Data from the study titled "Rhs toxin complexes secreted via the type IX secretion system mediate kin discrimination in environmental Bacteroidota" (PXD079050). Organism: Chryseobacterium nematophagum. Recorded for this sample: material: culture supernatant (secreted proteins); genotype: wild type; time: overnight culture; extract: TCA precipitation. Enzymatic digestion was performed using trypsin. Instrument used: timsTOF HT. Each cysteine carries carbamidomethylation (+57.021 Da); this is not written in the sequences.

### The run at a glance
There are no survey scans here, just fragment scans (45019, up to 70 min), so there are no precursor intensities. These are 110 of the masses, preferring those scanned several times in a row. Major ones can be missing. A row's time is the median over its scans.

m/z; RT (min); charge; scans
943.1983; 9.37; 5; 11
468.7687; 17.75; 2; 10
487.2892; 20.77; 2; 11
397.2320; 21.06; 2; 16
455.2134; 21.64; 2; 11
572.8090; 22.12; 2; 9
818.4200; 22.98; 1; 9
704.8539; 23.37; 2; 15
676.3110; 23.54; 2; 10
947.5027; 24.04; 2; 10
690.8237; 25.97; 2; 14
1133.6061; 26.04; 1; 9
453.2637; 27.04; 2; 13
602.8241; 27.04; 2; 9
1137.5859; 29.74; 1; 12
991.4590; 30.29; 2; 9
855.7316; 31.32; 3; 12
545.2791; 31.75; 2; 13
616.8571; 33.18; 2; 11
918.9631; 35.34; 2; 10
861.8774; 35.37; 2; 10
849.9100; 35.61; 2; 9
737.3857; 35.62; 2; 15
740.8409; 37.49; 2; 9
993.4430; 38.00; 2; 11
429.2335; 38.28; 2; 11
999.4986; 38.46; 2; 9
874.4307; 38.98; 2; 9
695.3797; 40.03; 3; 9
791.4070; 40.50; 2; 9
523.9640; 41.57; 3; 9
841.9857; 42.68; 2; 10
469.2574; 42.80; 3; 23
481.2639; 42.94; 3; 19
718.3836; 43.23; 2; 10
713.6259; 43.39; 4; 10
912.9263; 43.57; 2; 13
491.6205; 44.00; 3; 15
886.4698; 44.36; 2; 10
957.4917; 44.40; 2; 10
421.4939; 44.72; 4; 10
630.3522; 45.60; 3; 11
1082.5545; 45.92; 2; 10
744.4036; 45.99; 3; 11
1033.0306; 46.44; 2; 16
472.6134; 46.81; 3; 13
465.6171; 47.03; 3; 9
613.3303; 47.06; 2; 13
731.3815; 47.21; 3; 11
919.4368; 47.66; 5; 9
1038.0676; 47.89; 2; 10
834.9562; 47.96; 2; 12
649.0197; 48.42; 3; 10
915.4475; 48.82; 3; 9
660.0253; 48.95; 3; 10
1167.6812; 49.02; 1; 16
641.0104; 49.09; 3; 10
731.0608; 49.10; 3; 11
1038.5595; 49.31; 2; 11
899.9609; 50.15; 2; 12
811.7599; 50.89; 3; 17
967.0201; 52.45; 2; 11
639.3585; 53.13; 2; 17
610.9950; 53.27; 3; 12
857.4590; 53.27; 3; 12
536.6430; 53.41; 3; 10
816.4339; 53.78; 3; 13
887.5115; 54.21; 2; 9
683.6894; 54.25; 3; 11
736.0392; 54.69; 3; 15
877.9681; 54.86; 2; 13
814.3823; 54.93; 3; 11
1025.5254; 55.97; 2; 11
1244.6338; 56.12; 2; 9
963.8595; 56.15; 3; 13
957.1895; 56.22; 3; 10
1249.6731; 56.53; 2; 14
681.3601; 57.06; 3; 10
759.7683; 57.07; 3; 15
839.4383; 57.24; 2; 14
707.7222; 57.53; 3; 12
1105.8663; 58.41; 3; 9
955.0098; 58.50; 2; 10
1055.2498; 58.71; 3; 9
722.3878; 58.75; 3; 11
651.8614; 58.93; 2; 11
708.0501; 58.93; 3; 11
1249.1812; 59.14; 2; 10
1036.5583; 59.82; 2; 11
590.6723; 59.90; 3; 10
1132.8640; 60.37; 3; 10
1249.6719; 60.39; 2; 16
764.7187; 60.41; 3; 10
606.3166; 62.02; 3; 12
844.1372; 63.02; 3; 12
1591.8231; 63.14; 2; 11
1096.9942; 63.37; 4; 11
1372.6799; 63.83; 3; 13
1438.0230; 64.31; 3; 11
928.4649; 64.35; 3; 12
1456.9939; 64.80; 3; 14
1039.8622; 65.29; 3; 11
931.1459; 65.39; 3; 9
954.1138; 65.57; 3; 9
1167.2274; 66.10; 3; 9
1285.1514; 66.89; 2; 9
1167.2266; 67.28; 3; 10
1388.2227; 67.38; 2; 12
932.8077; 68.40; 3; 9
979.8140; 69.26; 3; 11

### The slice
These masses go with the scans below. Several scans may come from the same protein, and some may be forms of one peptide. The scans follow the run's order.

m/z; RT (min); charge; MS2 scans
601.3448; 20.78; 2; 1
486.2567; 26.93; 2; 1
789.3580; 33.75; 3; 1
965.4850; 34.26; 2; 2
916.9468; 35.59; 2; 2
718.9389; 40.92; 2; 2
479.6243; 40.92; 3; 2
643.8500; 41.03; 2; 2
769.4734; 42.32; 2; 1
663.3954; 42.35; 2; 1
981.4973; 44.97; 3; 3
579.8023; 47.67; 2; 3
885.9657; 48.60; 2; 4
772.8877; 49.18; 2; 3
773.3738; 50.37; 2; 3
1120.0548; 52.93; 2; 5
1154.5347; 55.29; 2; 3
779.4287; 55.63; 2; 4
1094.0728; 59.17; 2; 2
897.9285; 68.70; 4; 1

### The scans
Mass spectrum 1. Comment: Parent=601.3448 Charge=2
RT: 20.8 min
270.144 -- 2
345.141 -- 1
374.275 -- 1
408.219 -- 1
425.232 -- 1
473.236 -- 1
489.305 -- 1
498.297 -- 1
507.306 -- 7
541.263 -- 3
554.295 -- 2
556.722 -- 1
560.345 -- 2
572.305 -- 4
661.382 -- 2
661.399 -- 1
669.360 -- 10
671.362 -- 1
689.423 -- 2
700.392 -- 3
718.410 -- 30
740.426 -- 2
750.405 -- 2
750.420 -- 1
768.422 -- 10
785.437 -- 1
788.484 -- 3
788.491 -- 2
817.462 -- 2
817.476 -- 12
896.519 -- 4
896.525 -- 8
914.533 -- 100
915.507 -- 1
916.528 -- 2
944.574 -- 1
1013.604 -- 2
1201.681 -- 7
Peptide call: STVPVGTADKVK
Conf.: firm, 99%
Source protein: UDP-glucose 6-dehydrogenase (D1632_03575, A0A3M7LG54)
Marked peaks:
ion	m/z
y3	374.275
y4	489.305
y5	560.345
y6	661.382
y7	718.410
y8	817.476
y9	914.533
y10	1013.604
y10^2	507.306
y7-H2O	700.392
y9-H2O	896.519
y10-H2O^2	498.297
b3-H2O	270.144
precursor	1201.681
GTAD internal	345.141
PVGTAD internal	541.263

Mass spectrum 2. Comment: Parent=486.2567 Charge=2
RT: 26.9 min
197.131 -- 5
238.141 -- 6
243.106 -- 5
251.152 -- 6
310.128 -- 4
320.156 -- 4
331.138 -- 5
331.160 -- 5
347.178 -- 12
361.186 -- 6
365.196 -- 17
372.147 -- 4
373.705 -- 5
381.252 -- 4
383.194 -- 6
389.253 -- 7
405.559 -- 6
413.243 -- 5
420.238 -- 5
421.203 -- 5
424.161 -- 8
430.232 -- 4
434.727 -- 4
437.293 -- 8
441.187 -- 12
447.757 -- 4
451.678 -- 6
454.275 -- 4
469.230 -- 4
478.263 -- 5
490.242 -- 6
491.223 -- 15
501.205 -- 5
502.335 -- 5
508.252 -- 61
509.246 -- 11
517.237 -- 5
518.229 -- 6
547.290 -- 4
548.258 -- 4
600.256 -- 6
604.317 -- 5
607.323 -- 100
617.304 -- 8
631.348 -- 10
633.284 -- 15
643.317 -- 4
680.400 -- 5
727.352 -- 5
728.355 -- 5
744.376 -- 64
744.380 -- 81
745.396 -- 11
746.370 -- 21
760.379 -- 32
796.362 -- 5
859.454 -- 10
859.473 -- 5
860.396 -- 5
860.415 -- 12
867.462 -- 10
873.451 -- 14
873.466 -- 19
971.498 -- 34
Peptide call: NLHVFGER
Conf.: firm, 99%
Source protein: Gliding motility-associated C-terminal domain-containing protein (D1632_12900, A0A3M7L6Z6)
Marked peaks:
ion	m/z
y3	361.186
y4	508.252
y5	607.323
y6	744.380
b3	365.196
y4-H2O	490.242
y4-NH3	491.223
y6-NH3	727.352
b3-H2O	347.178

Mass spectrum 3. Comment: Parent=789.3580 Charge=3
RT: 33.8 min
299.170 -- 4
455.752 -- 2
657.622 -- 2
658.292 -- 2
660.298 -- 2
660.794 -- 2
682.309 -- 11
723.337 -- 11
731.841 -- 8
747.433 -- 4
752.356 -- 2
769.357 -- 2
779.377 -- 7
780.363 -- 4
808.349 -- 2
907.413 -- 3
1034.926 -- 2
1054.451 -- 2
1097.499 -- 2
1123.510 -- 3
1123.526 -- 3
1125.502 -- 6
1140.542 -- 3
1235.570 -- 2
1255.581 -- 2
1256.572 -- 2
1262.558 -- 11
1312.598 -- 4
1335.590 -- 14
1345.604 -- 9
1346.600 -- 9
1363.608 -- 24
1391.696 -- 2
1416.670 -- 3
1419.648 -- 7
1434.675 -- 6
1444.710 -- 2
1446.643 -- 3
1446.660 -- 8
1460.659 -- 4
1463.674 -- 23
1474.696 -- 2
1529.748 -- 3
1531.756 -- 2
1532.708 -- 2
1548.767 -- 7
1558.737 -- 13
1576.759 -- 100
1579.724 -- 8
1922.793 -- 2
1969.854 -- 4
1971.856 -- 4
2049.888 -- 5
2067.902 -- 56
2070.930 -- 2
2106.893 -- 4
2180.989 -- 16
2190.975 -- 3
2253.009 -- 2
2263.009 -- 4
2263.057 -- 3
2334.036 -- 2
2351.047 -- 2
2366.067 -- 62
Peptide call: NALPHCDVFGDDDYTKEEIK
Conf.: firm, 99%
Source protein: Aspartate-semialdehyde dehydrogenase (asd, A0A3M7LE45)
Marked peaks:
ion	m/z
y6	747.433
y7^2	455.752
y9	1140.542
y10	1255.581
y11	1312.598
y13	1558.737
y17	2067.902
y18	2180.989
b3	299.170
b7	808.349
b8	907.413
b18	2106.893
y9-NH3	1123.510
y17-H2O	2049.888
precursor	2366.067

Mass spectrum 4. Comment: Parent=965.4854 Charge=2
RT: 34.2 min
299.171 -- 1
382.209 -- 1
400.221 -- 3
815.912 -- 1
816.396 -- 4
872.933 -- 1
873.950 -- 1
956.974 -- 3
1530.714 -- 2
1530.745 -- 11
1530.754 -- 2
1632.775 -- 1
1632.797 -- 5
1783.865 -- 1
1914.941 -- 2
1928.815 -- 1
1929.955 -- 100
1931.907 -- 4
Peptide call: NAITPNGDNMNDKWIVK
Conf.: good, 90%
Source protein: Gliding motility-associated C-terminal domain-containing protein (D1632_12900, A0A3M7L6Z6)
Marked peaks:
ion	m/z
y13	1530.745
y14^2	816.396
y15^2	872.933
b3	299.171
b4	400.221
b16	1783.865
b4-H2O	382.209
precursor-NH3^2	956.974
precursor	1929.955

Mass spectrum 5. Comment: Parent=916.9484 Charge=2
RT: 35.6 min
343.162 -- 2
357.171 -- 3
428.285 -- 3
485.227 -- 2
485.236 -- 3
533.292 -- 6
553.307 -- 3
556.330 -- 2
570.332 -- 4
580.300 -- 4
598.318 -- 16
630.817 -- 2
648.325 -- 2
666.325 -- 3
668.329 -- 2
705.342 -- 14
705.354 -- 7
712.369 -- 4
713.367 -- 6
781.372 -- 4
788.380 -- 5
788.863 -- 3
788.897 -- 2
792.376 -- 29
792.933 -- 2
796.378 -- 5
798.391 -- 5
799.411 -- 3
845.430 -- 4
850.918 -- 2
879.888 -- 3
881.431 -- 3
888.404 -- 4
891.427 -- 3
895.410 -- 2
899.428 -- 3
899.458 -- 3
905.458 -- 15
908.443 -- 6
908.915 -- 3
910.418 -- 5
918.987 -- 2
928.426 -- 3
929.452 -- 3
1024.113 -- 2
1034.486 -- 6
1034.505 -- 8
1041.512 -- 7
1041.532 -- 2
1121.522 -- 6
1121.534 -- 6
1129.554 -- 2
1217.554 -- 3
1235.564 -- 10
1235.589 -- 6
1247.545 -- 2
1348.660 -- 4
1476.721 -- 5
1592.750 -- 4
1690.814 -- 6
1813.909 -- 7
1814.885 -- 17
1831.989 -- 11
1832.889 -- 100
Peptide call: AAVDQLNSEISGDDSIAK
Conf.: firm, 99%
Source protein: Aspartate-semialdehyde dehydrogenase (asd, A0A3M7LE45)
Marked peaks:
ion	m/z
y5	533.292
y6	648.325
y7	705.342
y8	792.376
y9	905.458
y10	1034.505
y11	1121.534
y12	1235.564
y13	1348.660
y14	1476.721
y15^2	796.378
y16	1690.814
y17^2	881.431
b4	357.171
b5	485.236
b6	598.318
b7	712.369
b9	928.426
b10	1041.512
y12-H2O	1217.554
y13-NH3^2	666.325
b6-H2O	580.300
b8-H2O	781.372
b9-H2O	910.418
precursor-NH3^2	908.443
precursor	1832.889
VDQ internal	343.162

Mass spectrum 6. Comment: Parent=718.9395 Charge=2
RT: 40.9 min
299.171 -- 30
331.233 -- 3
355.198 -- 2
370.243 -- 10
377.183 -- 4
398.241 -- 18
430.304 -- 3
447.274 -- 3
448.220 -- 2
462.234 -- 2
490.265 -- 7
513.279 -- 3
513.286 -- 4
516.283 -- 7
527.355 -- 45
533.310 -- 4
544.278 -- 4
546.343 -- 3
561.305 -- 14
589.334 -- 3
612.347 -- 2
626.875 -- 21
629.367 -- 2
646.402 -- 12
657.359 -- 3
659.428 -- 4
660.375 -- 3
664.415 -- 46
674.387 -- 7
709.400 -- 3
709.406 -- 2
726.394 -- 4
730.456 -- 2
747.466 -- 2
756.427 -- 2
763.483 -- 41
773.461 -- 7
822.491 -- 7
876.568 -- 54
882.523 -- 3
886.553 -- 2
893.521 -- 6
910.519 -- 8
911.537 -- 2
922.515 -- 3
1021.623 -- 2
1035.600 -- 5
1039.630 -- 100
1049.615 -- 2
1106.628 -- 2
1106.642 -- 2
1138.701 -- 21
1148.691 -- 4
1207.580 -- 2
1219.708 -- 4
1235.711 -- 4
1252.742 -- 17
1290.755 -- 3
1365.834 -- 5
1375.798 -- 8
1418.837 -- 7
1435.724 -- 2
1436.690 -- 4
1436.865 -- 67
Peptide call: AINVYLVHPVIAK
Conf.: firm, 99%
Source protein: Gliding motility-associated C-terminal domain-containing protein (D1632_12900, A0A3M7L6Z6)
Marked peaks:
ion	m/z
y3	331.233
y4	430.304
y5	527.355
y6	664.415
y7	763.483
y8	876.568
y9	1039.630
y10	1138.701
y11	1252.742
y11^2	626.875
y12	1365.834
b3	299.171
b4	398.241
b5	561.305
b6	674.387
b7	773.461
b8	910.519
b10	1106.642
b11	1219.708
b12	1290.755
y11-NH3	1235.711
b5-NH3	544.278
b6-NH3	657.359
b7-NH3	756.427
a4	370.243
a5	533.310
a8	882.523
precursor	1436.865
NVY internal	377.183
LVHP internal	447.274
INVY internal	490.265
YLVH internal	513.286

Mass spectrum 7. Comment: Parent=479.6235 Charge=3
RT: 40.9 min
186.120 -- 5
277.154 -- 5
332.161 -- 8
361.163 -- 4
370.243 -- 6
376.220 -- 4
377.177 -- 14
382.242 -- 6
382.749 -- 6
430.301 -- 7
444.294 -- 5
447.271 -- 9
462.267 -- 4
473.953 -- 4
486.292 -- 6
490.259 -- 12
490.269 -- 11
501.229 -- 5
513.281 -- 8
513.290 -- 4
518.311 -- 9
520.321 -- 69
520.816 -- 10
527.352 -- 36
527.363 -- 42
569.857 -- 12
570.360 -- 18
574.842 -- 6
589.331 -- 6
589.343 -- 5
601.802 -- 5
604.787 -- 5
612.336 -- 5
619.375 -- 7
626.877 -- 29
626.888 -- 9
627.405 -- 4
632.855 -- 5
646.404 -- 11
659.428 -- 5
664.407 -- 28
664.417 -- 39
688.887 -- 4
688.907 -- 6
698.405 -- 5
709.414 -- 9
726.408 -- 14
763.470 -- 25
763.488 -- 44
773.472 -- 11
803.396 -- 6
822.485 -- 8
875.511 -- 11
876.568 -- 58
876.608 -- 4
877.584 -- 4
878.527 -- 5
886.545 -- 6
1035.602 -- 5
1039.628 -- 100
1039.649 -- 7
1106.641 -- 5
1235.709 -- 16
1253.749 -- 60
The same neutral mass as scan 6, in a different charge state and at about the same time. Recurring here: that scan's b10, y4, y5, y6, y7, y8, y9 and y11^2.
Peptide call: AINVYLVHPVIAK
Conf.: firm, 99%
Source protein: Gliding motility-associated C-terminal domain-containing protein (D1632_12900, A0A3M7L6Z6)
Marked peaks:
ion	m/z
y4	430.301
y5	527.352
y6	664.417
y7	763.488
y7^2	382.242
y8	876.568
y9	1039.628
y9^2	520.321
y10^2	569.857
y11^2	626.877
b10	1106.641
y11-NH3	1235.709
precursor-NH3^3	473.953
YL internal	277.154
LVHP internal	447.271
INVY internal	490.269
YLVH internal	513.281

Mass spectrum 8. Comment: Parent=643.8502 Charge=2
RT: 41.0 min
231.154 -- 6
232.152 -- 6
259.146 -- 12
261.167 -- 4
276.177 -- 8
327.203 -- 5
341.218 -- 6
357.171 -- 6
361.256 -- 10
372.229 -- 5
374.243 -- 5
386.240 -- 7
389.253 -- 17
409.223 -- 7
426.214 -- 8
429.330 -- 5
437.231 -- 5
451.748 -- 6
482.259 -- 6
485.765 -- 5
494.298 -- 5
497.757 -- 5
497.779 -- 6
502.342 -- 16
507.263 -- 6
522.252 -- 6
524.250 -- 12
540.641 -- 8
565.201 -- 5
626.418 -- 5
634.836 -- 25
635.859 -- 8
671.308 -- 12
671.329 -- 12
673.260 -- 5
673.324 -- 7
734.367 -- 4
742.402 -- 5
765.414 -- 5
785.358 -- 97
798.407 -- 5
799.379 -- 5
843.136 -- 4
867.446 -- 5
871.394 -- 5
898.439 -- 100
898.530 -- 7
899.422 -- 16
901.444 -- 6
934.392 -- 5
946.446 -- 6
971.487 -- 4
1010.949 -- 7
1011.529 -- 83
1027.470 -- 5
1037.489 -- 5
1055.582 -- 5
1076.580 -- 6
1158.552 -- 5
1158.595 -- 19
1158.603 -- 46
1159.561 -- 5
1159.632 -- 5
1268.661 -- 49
Peptide call: KFIINFYEGR
Conf.: firm, 99%
Source protein: Gliding motility-associated C-terminal domain-containing protein (D1632_12900, A0A3M7L6Z6)
Marked peaks:
ion	m/z
y4	524.250
y5	671.308
y6	785.358
y7	898.439
y8	1011.529
y9	1158.595
b3	389.253
b4	502.342
y8-NH3^2	497.757
b2-NH3	259.146
b3-NH3	372.229
a3	361.256
precursor-H2O^2	634.836
IIN internal	341.218
FII internal	374.243

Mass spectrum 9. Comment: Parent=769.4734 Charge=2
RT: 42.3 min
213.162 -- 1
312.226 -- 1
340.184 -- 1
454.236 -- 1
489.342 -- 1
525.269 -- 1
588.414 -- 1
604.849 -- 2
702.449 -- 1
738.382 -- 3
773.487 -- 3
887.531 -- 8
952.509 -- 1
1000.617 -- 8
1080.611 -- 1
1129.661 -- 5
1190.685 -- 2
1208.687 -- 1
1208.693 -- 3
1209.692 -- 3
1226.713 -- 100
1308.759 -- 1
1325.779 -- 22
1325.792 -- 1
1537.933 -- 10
Peptide call: LVVPEINANVLTKK
Conf.: firm, 99%
Source protein: Aspartate-semialdehyde dehydrogenase (asd, A0A3M7LE45)
Marked peaks:
ion	m/z
y4	489.342
y5	588.414
y6	702.449
y7	773.487
y8	887.531
y9	1000.617
y10	1129.661
y11	1226.713
y12	1325.779
b2	213.162
b3	312.226
y11-H2O	1208.693
y11-NH3	1209.692
y11-H2O^2	604.849
y12-NH3	1308.759
precursor	1537.933
PEINA internal	525.269

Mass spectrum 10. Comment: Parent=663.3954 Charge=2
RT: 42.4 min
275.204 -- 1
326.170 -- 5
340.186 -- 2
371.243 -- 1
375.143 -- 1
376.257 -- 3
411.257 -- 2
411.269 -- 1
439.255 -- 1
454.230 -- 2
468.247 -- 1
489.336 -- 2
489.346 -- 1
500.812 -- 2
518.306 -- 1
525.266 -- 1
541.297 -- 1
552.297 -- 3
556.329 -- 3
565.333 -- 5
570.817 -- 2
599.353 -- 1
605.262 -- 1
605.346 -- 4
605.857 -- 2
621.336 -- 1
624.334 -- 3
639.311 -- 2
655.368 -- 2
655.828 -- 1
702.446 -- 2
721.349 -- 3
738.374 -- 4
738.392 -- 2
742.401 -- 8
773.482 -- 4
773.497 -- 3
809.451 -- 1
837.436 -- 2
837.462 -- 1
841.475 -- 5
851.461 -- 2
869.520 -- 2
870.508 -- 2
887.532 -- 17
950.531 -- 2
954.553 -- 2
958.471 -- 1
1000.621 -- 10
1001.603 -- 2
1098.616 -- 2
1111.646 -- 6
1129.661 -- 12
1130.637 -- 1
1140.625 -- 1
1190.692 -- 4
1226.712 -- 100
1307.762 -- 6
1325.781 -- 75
Relative to scan 9, the neutral mass is about 212.16 Da lighter. The peaks in common include that scan's y4, y6, y7, y8, y9, y10 and y11. Moved by the same mass: scan 9's y5 to 376.257 (y3 here).
Peptide call: VPEINANVLTKK
Conf.: firm, 99%
Source protein: Aspartate-semialdehyde dehydrogenase (asd, A0A3M7LE45)
Marked peaks:
ion	m/z
y2	275.204
y3	376.257
y4	489.336
y6	702.446
y7	773.482
y8	887.532
y9	1000.621
y9^2	500.812
y10	1129.661
y10^2	565.333
y11	1226.712
b3	326.170
b4	439.255
b6	624.334
b7	738.374
b8	837.436
b9	950.531
y8-H2O	869.520
y8-NH3	870.508
y10-H2O	1111.646
y10-H2O^2	556.329
y11-NH3^2	605.346
b7-NH3	721.349
a4	411.257
a8	809.451
precursor	1325.781
PEI internal	340.186
PEIN internal	454.230
PEINA internal	525.266
PEINAN internal	639.311

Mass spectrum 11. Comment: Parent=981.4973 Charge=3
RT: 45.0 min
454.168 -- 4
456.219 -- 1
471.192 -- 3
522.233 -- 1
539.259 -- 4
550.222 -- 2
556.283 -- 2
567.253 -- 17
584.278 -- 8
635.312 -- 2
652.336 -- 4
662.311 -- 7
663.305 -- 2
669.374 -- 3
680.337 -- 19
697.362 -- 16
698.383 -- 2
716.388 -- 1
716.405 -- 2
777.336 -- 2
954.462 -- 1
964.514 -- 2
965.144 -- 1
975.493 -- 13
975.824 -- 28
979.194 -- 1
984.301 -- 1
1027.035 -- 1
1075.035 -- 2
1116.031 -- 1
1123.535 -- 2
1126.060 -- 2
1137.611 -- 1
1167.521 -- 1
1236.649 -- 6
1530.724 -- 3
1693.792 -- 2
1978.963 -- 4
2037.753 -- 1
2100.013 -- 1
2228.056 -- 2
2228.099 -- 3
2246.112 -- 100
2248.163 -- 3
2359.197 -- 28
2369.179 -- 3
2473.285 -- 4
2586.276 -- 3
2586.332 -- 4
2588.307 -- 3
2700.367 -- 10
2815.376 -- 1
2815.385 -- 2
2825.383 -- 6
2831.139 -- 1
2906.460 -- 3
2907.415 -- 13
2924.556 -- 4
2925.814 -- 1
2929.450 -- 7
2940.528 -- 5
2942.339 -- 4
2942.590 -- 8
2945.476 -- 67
Peptide call: none found
Some peaks fit a peptide that may have been co-isolated: QNNNLIPGIATLYPHKYDIDANNQSK (3+), giving b4 471.192, b5 584.278, b6 697.362, b9 964.514, y10 1167.521

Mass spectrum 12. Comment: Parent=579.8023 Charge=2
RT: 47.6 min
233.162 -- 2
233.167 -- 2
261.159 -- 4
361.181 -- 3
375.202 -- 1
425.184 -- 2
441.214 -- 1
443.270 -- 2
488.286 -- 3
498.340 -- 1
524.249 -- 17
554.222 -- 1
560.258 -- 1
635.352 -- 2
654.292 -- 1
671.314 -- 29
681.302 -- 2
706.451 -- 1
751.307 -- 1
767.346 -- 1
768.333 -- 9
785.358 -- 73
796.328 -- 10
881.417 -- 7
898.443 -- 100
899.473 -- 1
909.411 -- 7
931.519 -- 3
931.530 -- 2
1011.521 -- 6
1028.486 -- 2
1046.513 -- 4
Compared with scan 8, this peptide measures about 128.10 Da lighter. Shared peaks include that scan's y4, y5, y6, y7 and y8. Moved by the same mass: scan 8's b3 to 261.159 (b2 here).
Peptide call: FIINFYEGR
Conf.: firm, 99%
Source protein: Gliding motility-associated C-terminal domain-containing protein (D1632_12900, A0A3M7L6Z6)
Marked peaks:
ion	m/z
y3	361.181
y4	524.249
y5	671.314
y6	785.358
y7	898.443
y8	1011.521
b2	261.159
b4	488.286
b5	635.352
y5-NH3	654.292
y6-H2O	767.346
y6-NH3	768.333
y7-NH3	881.417
y7-NH3^2	441.214
a2	233.162
INF internal	375.202
NFY internal	425.184
NFYE internal	554.222

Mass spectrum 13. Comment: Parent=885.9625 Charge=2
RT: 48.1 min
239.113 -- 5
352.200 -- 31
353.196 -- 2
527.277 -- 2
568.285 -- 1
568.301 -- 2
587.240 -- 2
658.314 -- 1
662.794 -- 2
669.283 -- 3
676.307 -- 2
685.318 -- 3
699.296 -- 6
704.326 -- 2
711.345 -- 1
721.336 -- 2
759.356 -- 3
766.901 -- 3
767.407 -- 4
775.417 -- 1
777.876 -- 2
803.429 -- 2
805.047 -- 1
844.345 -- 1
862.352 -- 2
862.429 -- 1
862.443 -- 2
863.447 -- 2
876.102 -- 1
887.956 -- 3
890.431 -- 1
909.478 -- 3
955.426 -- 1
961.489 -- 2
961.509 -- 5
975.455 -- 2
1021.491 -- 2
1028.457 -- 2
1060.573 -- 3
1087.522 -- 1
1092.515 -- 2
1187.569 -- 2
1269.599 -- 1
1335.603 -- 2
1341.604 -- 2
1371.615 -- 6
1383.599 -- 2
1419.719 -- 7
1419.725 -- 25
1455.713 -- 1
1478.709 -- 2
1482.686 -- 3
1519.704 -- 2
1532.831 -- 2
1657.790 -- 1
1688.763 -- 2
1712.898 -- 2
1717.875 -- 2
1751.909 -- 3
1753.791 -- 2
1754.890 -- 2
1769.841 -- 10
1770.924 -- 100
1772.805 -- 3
Peptide call: THIPFDVVSNPEFLR
Conf.: good, 90%
Source protein: UDP-glucose 6-dehydrogenase (D1632_03575, A0A3M7LG54)
Marked peaks:
ion	m/z
y6	775.417
y7	862.443
y8	961.509
y9	1060.573
y12	1419.725
y13	1532.831
y13^2	766.901
b2	239.113
b3	352.200
b6	711.345
b8	909.478
precursor	1770.924
y13^2 iso1	767.407

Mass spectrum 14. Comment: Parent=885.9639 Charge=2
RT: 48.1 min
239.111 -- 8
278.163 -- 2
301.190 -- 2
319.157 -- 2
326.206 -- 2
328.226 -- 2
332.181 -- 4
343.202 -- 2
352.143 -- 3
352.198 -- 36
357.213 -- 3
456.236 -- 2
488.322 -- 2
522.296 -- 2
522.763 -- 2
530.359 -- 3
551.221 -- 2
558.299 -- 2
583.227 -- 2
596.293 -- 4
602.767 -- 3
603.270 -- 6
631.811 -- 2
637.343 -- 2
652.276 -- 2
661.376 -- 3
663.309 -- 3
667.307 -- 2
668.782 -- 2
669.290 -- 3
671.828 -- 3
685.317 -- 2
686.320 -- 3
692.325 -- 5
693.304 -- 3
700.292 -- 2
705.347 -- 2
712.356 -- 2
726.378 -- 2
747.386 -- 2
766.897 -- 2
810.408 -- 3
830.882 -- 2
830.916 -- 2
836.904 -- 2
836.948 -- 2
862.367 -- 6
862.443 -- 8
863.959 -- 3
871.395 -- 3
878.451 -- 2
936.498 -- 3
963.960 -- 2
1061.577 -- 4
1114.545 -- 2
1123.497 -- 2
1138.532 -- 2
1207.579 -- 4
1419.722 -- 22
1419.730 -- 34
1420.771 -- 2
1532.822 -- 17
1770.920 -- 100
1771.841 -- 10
The same precursor as scan 13 and at about the same time. Recurring here: that scan's b2, b3, y7, y12, y13 and y13^2.
Peptide call: THIPFDVVSNPEFLR
Conf.: good, 90%
Source protein: UDP-glucose 6-dehydrogenase (D1632_03575, A0A3M7LG54)
Marked peaks:
ion	m/z
y5	661.376
y7	862.443
y12	1419.730
y13	1532.822
y13^2	766.897
b2	239.111
b3	352.198
b7	810.408
precursor	1770.920

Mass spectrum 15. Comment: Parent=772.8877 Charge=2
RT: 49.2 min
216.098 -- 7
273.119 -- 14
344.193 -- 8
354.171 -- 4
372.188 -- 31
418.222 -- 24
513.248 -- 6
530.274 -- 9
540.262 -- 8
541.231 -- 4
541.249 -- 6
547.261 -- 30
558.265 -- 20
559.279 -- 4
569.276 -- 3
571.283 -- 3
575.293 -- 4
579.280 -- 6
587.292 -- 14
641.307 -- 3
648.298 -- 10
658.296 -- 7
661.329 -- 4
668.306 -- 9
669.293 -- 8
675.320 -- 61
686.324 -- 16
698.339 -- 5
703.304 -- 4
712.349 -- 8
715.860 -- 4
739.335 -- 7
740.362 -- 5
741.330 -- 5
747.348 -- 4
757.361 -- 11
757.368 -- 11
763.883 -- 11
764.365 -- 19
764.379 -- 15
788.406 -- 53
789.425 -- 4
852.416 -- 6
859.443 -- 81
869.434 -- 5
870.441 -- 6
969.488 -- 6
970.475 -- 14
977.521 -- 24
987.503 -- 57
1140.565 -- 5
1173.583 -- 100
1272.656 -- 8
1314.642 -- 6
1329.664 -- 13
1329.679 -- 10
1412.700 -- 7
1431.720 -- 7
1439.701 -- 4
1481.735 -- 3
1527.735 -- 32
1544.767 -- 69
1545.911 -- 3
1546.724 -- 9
Peptide call: NTGVWQALQEGWR
Conf.: firm, 99%
Source protein: Gliding motility-associated C-terminal domain-containing protein (D1632_12900, A0A3M7L6Z6)
Marked peaks:
ion	m/z
y3	418.222
y4	547.261
y5	675.320
y6	788.406
y7	859.443
y8	987.503
y9	1173.583
y9^2	587.292
y10	1272.656
y11	1329.664
y12^2	715.860
b2	216.098
b3	273.119
b4	372.188
b5	558.265
b6	686.324
b7	757.361
b8	870.441
y5-NH3	658.296
y8-H2O	969.488
y8-NH3	970.475
y12-H2O	1412.700
b4-H2O	354.171
b5-H2O	540.262
b6-H2O	668.306
b6-NH3	669.293
a4	344.193
a5	530.274
precursor-H2O^2	763.883
precursor-NH3^2	764.365
precursor	1544.767
precursor-H2O^2 iso1	764.379

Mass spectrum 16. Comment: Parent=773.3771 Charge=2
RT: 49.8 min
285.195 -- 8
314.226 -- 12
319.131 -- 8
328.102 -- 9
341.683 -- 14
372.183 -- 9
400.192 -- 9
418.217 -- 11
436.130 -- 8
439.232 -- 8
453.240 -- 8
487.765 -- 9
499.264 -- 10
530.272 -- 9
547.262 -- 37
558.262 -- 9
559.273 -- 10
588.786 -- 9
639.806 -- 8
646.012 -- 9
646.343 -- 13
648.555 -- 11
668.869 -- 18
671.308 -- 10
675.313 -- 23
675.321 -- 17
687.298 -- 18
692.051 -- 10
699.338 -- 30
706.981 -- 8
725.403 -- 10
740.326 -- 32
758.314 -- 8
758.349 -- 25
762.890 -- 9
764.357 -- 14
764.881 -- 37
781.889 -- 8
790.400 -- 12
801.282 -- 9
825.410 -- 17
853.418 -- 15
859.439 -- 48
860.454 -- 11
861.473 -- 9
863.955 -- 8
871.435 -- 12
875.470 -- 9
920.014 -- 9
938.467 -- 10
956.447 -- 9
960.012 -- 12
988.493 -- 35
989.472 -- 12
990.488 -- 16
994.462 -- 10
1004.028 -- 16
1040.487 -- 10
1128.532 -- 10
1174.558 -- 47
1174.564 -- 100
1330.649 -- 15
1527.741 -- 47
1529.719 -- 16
Against scan 15, this peptide measures about 0.98 Da heavier. The peaks in common include scan 15's b4, b5, y3, y4, y5 and y7. Moved by the same mass: scan 15's b6 to 687.298, b7 to 758.349, b8 to 871.435, y8 to 988.493, y9 to 1174.564.
Peptide call: NTGVWQ(deam)ALQEGWR
Conf.: firm, 99%
Source protein: Gliding motility-associated C-terminal domain-containing protein (D1632_12900, A0A3M7L6Z6)
Marked peaks:
ion	m/z
y3	418.217
y4	547.262
y5	675.321
y7	859.439
y8	988.493
y9	1174.564
y11	1330.649
b4	372.183
b5	558.262
b6	687.298
b7	758.349
b8	871.435
b10	1128.532
b7-H2O	740.326
b8-H2O	853.418
a5	530.272
precursor-H2O^2	764.357

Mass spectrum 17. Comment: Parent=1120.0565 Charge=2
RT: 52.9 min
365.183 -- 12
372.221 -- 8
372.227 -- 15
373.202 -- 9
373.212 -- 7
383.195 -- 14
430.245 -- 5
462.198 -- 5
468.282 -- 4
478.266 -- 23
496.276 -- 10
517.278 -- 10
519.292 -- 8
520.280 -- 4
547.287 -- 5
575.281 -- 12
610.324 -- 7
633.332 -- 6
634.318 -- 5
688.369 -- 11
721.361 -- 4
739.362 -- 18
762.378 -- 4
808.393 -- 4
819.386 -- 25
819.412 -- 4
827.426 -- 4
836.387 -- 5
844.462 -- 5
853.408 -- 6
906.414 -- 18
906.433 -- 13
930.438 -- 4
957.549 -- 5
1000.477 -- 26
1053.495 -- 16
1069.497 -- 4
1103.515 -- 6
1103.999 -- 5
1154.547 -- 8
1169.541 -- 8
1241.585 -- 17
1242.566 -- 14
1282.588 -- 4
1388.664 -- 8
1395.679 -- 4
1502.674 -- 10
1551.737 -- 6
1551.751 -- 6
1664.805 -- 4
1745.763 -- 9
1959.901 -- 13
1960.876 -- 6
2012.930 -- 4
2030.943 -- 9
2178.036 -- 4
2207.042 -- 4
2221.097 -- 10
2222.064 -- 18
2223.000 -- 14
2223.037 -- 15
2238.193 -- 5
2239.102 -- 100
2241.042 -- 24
Peptide call: FENALIGVINSDGTSGFSPASR
Conf.: tentative, 45%
Competing matches: FENALIGVLNSDGTSGFSPASR [tentative, 45%]
Source protein: Gliding motility-associated C-terminal domain-containing protein (D1632_12900, A0A3M7L6Z6)
Marked peaks, assuming the first:
ion	m/z
y4	430.245
y5	517.278
y7	721.361
y8	808.393
y13	1282.588
y16	1551.737
y17	1664.805
b4	462.198
b5	575.281
b6	688.369
b8	844.462
b9	957.549
y15-NH3^2	739.362
b8-NH3	827.426
a5	547.287
precursor	2239.102

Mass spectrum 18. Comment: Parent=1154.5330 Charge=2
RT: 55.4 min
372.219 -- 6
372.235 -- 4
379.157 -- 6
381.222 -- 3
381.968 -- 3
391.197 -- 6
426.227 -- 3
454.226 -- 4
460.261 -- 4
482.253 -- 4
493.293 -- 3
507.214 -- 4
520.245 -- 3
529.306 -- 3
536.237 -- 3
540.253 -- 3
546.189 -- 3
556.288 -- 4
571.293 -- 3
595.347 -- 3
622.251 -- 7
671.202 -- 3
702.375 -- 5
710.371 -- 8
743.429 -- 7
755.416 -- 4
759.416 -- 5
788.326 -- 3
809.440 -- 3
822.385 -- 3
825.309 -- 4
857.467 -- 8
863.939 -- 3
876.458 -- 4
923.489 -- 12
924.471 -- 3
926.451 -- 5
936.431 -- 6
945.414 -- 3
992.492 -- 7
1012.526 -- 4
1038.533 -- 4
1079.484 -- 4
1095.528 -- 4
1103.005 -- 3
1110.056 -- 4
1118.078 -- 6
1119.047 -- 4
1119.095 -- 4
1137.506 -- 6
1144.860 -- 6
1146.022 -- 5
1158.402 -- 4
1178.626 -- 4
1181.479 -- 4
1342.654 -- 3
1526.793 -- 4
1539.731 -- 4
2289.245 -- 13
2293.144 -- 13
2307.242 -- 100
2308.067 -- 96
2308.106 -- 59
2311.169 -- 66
Peptide call: NYTQDFCSNAALNVDLTSFK
Conf.: good, 90%
Source protein: Gliding motility-associated C-terminal domain-containing protein (D1632_12900, A0A3M7L6Z6)
Marked peaks:
ion	m/z
y4	482.253
y5	595.347
y6	710.371
y7	809.440
y8	923.489
y11	1178.626
y14	1539.731
b3	379.157
b4	507.214
b5	622.251
precursor-NH3^2	1146.022

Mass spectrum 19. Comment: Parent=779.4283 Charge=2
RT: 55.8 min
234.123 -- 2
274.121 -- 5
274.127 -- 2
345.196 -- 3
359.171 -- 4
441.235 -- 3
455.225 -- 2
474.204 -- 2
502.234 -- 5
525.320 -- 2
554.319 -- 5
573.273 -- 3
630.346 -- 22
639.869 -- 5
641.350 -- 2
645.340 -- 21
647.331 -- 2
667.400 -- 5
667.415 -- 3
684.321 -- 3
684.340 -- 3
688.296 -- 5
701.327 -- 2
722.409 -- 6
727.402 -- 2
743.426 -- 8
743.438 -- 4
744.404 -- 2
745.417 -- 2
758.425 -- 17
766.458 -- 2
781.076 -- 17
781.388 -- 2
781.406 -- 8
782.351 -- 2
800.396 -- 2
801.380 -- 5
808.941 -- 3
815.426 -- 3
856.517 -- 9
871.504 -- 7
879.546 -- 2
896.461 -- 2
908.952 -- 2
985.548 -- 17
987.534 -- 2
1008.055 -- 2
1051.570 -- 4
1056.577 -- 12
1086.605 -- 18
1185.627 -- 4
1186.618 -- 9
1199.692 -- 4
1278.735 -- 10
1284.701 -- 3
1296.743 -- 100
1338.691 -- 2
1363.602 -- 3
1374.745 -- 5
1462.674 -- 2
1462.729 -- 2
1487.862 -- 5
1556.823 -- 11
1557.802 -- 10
Peptide call: NFPITELIPVASEK
Conf.: firm, 99%
Source protein: Aspartate-semialdehyde dehydrogenase (asd, A0A3M7LE45)
Marked peaks:
ion	m/z
y6	630.346
y7	743.426
y8	856.517
y9	985.548
y10	1086.605
y11	1199.692
y12	1296.743
y13^2	722.409
b3	359.171
b7	815.426
y12-H2O	1278.735
y12-H2O^2	639.869
b4-NH3	455.225
b6-H2O	684.340
a2	234.123
PITE internal	441.235
PITEL internal	554.319
PITELI internal	667.400

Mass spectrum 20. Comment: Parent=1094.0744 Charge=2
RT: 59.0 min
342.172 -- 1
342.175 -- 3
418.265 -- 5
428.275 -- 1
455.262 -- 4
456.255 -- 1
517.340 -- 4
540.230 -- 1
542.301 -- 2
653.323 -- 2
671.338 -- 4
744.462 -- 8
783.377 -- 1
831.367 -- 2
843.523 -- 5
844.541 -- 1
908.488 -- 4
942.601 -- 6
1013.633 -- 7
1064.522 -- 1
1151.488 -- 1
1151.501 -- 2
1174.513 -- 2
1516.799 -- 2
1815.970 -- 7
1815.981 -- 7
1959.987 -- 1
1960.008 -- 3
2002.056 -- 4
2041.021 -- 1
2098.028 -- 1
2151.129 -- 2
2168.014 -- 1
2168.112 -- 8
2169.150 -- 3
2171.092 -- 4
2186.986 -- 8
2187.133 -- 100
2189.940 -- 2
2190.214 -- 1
Peptide call: VQNISECDDIAVVNLVLGTK
Conf.: firm, 99%
Source protein: Gliding motility-associated C-terminal domain-containing protein (D1632_12900, A0A3M7L6Z6)
Marked peaks:
ion	m/z
y4	418.265
y5	517.340
y7	744.462
y8	843.523
y9	942.601
y10	1013.633
y14	1516.799
y18	1960.008
b3	342.175
b4	455.262
b5	542.301
b6	671.338
b7	831.367
b10	1174.513
b19	2041.021
b6-H2O	653.323
precursor	2187.133

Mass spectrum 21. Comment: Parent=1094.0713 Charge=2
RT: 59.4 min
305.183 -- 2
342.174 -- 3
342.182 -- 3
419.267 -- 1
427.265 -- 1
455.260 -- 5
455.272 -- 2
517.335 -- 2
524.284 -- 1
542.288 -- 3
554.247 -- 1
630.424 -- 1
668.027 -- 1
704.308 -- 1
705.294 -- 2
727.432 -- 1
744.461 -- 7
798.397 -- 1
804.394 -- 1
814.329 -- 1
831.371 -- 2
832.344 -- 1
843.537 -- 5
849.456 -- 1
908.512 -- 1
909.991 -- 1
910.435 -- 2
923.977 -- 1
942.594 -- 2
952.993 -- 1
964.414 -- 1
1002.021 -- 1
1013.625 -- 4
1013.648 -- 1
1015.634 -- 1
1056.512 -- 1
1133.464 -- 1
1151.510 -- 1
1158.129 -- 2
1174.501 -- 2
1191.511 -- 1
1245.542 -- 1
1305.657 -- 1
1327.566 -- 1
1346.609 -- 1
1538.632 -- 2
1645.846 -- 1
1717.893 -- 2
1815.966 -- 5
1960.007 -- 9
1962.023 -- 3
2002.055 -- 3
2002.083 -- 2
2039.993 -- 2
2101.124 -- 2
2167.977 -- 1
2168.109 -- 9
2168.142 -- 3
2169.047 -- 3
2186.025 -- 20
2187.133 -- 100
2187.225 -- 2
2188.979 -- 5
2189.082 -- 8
The same precursor as scan 20 and at about the same time. Shared peaks include that scan's b7, b10, y5, y7, y8, y9, y10 and y18.
Peptide call: VQNISECDDIAVVNLVLGTK
Conf.: firm, 99%
Source protein: Gliding motility-associated C-terminal domain-containing protein (D1632_12900, A0A3M7L6Z6)
Marked peaks:
ion	m/z
y3	305.183
y5	517.335
y6	630.424
y7	744.461
y8	843.537
y9	942.594
y10	1013.625
y15	1645.846
y18	1960.007
b3	342.174
b4	455.260
b5	542.288
b7	831.371
b10	1174.501
b11	1245.542
y7-NH3	727.432
b5-H2O	524.284
b7-NH3	814.329
b12-NH3	1327.566
a4	427.265
precursor	2187.133

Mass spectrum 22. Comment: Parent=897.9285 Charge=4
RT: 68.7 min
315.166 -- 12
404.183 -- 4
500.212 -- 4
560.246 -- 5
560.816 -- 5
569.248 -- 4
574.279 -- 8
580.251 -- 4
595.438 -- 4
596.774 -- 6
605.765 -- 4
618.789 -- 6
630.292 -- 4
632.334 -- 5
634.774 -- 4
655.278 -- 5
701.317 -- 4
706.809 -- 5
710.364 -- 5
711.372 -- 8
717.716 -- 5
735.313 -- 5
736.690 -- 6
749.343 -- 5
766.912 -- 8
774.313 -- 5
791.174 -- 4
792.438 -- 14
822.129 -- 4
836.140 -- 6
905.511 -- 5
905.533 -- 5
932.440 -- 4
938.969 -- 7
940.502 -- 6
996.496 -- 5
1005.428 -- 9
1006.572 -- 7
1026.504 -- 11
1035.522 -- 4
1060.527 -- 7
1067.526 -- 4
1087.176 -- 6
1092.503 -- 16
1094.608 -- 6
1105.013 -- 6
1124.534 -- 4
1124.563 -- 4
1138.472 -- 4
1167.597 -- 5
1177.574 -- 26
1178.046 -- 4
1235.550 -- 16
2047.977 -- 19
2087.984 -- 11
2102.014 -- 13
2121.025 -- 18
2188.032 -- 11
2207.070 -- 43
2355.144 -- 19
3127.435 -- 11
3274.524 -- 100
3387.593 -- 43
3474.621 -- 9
Peptide call: NSIFGAYHDMVFSAGDQSEIYYSTIGTAPYRK
Conf.: good, 90%
Source protein: Gliding motility-associated C-terminal domain-containing protein (D1632_12900, A0A3M7L6Z6)
Marked peaks:
ion	m/z
y7	792.438
y8	905.511
y9	1006.572
y12^2	710.364
y13^2	766.912
y16^2	938.969
y17^2	996.496
y19^2	1060.527
y20	2207.070
y21^2	1177.574
y28	3127.435
y29	3274.524
y30	3387.593
y31	3474.621
b3	315.166
b9	1005.428
b11	1235.550
y19-H2O	2102.014

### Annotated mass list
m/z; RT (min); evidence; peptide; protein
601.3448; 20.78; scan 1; STVPVGTADKVK; UDP-glucose 6-dehydrogenase (A0A3M7LG54)
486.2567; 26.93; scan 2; NLHVFGER; Gliding motility-associated C-terminal domain-containing protein (A0A3M7L6Z6)
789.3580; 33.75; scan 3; NALPHCDVFGDDDYTKEEIK; asd
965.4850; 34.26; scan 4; NAITPNGDNMNDKWIVK; Gliding motility-associated C-terminal domain-containing protein (A0A3M7L6Z6)
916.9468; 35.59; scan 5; AAVDQLNSEISGDDSIAK; asd
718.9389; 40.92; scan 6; AINVYLVHPVIAK; Gliding motility-associated C-terminal domain-containing protein (A0A3M7L6Z6)
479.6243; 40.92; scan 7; AINVYLVHPVIAK; Gliding motility-associated C-terminal domain-containing protein (A0A3M7L6Z6)
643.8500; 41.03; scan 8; KFIINFYEGR; Gliding motility-associated C-terminal domain-containing protein (A0A3M7L6Z6)
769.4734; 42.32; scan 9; LVVPEINANVLTKK; asd
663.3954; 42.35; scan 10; VPEINANVLTKK; asd
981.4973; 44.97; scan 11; unassigned; -
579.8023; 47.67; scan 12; FIINFYEGR; Gliding motility-associated C-terminal domain-containing protein (A0A3M7L6Z6)
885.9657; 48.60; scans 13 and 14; THIPFDVVSNPEFLR; UDP-glucose 6-dehydrogenase (A0A3M7LG54)
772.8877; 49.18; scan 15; NTGVWQALQEGWR; Gliding motility-associated C-terminal domain-containing protein (A0A3M7L6Z6)
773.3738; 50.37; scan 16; NTGVWQ(deam)ALQEGWR; Gliding motility-associated C-terminal domain-containing protein (A0A3M7L6Z6)
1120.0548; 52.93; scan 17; FENALIGVINSDGTSGFSPASR (I or L uncertain); Gliding motility-associated C-terminal domain-containing protein (A0A3M7L6Z6)
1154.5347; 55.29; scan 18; NYTQDFCSNAALNVDLTSFK; Gliding motility-associated C-terminal domain-containing protein (A0A3M7L6Z6)
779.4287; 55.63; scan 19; NFPITELIPVASEK; asd
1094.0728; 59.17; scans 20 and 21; VQNISECDDIAVVNLVLGTK; Gliding motility-associated C-terminal domain-containing protein (A0A3M7L6Z6)
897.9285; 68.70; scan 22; NSIFGAYHDMVFSAGDQSEIYYSTIGTAPYRK; Gliding motility-associated C-terminal domain-containing protein (A0A3M7L6Z6)

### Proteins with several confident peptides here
- Scans 1, 13 and 14: 2 peptides of UDP-glucose 6-dehydrogenase (D1632_03575, A0A3M7LG54). These scans cover residues 120-131 and 138-152 of its 437 residues.
- Scans 2, 4, 6, 7, 8, 12, 15, 16, 17, 18, 20, 21 and 22: 10 peptides of Gliding motility-associated C-terminal domain-containing protein (D1632_12900, A0A3M7L6Z6). These scans cover residues 147-187, 224-258, 329-348, 682-694, 1050-1069 and 1315-1339 of its 1400 residues.
- Scans 3, 5, 9, 10 and 19: 5 peptides of Aspartate-semialdehyde dehydrogenase (asd, A0A3M7LE45). These scans cover residues 24-37, 104-117, 161-178 and 187-206 of its 330 residues.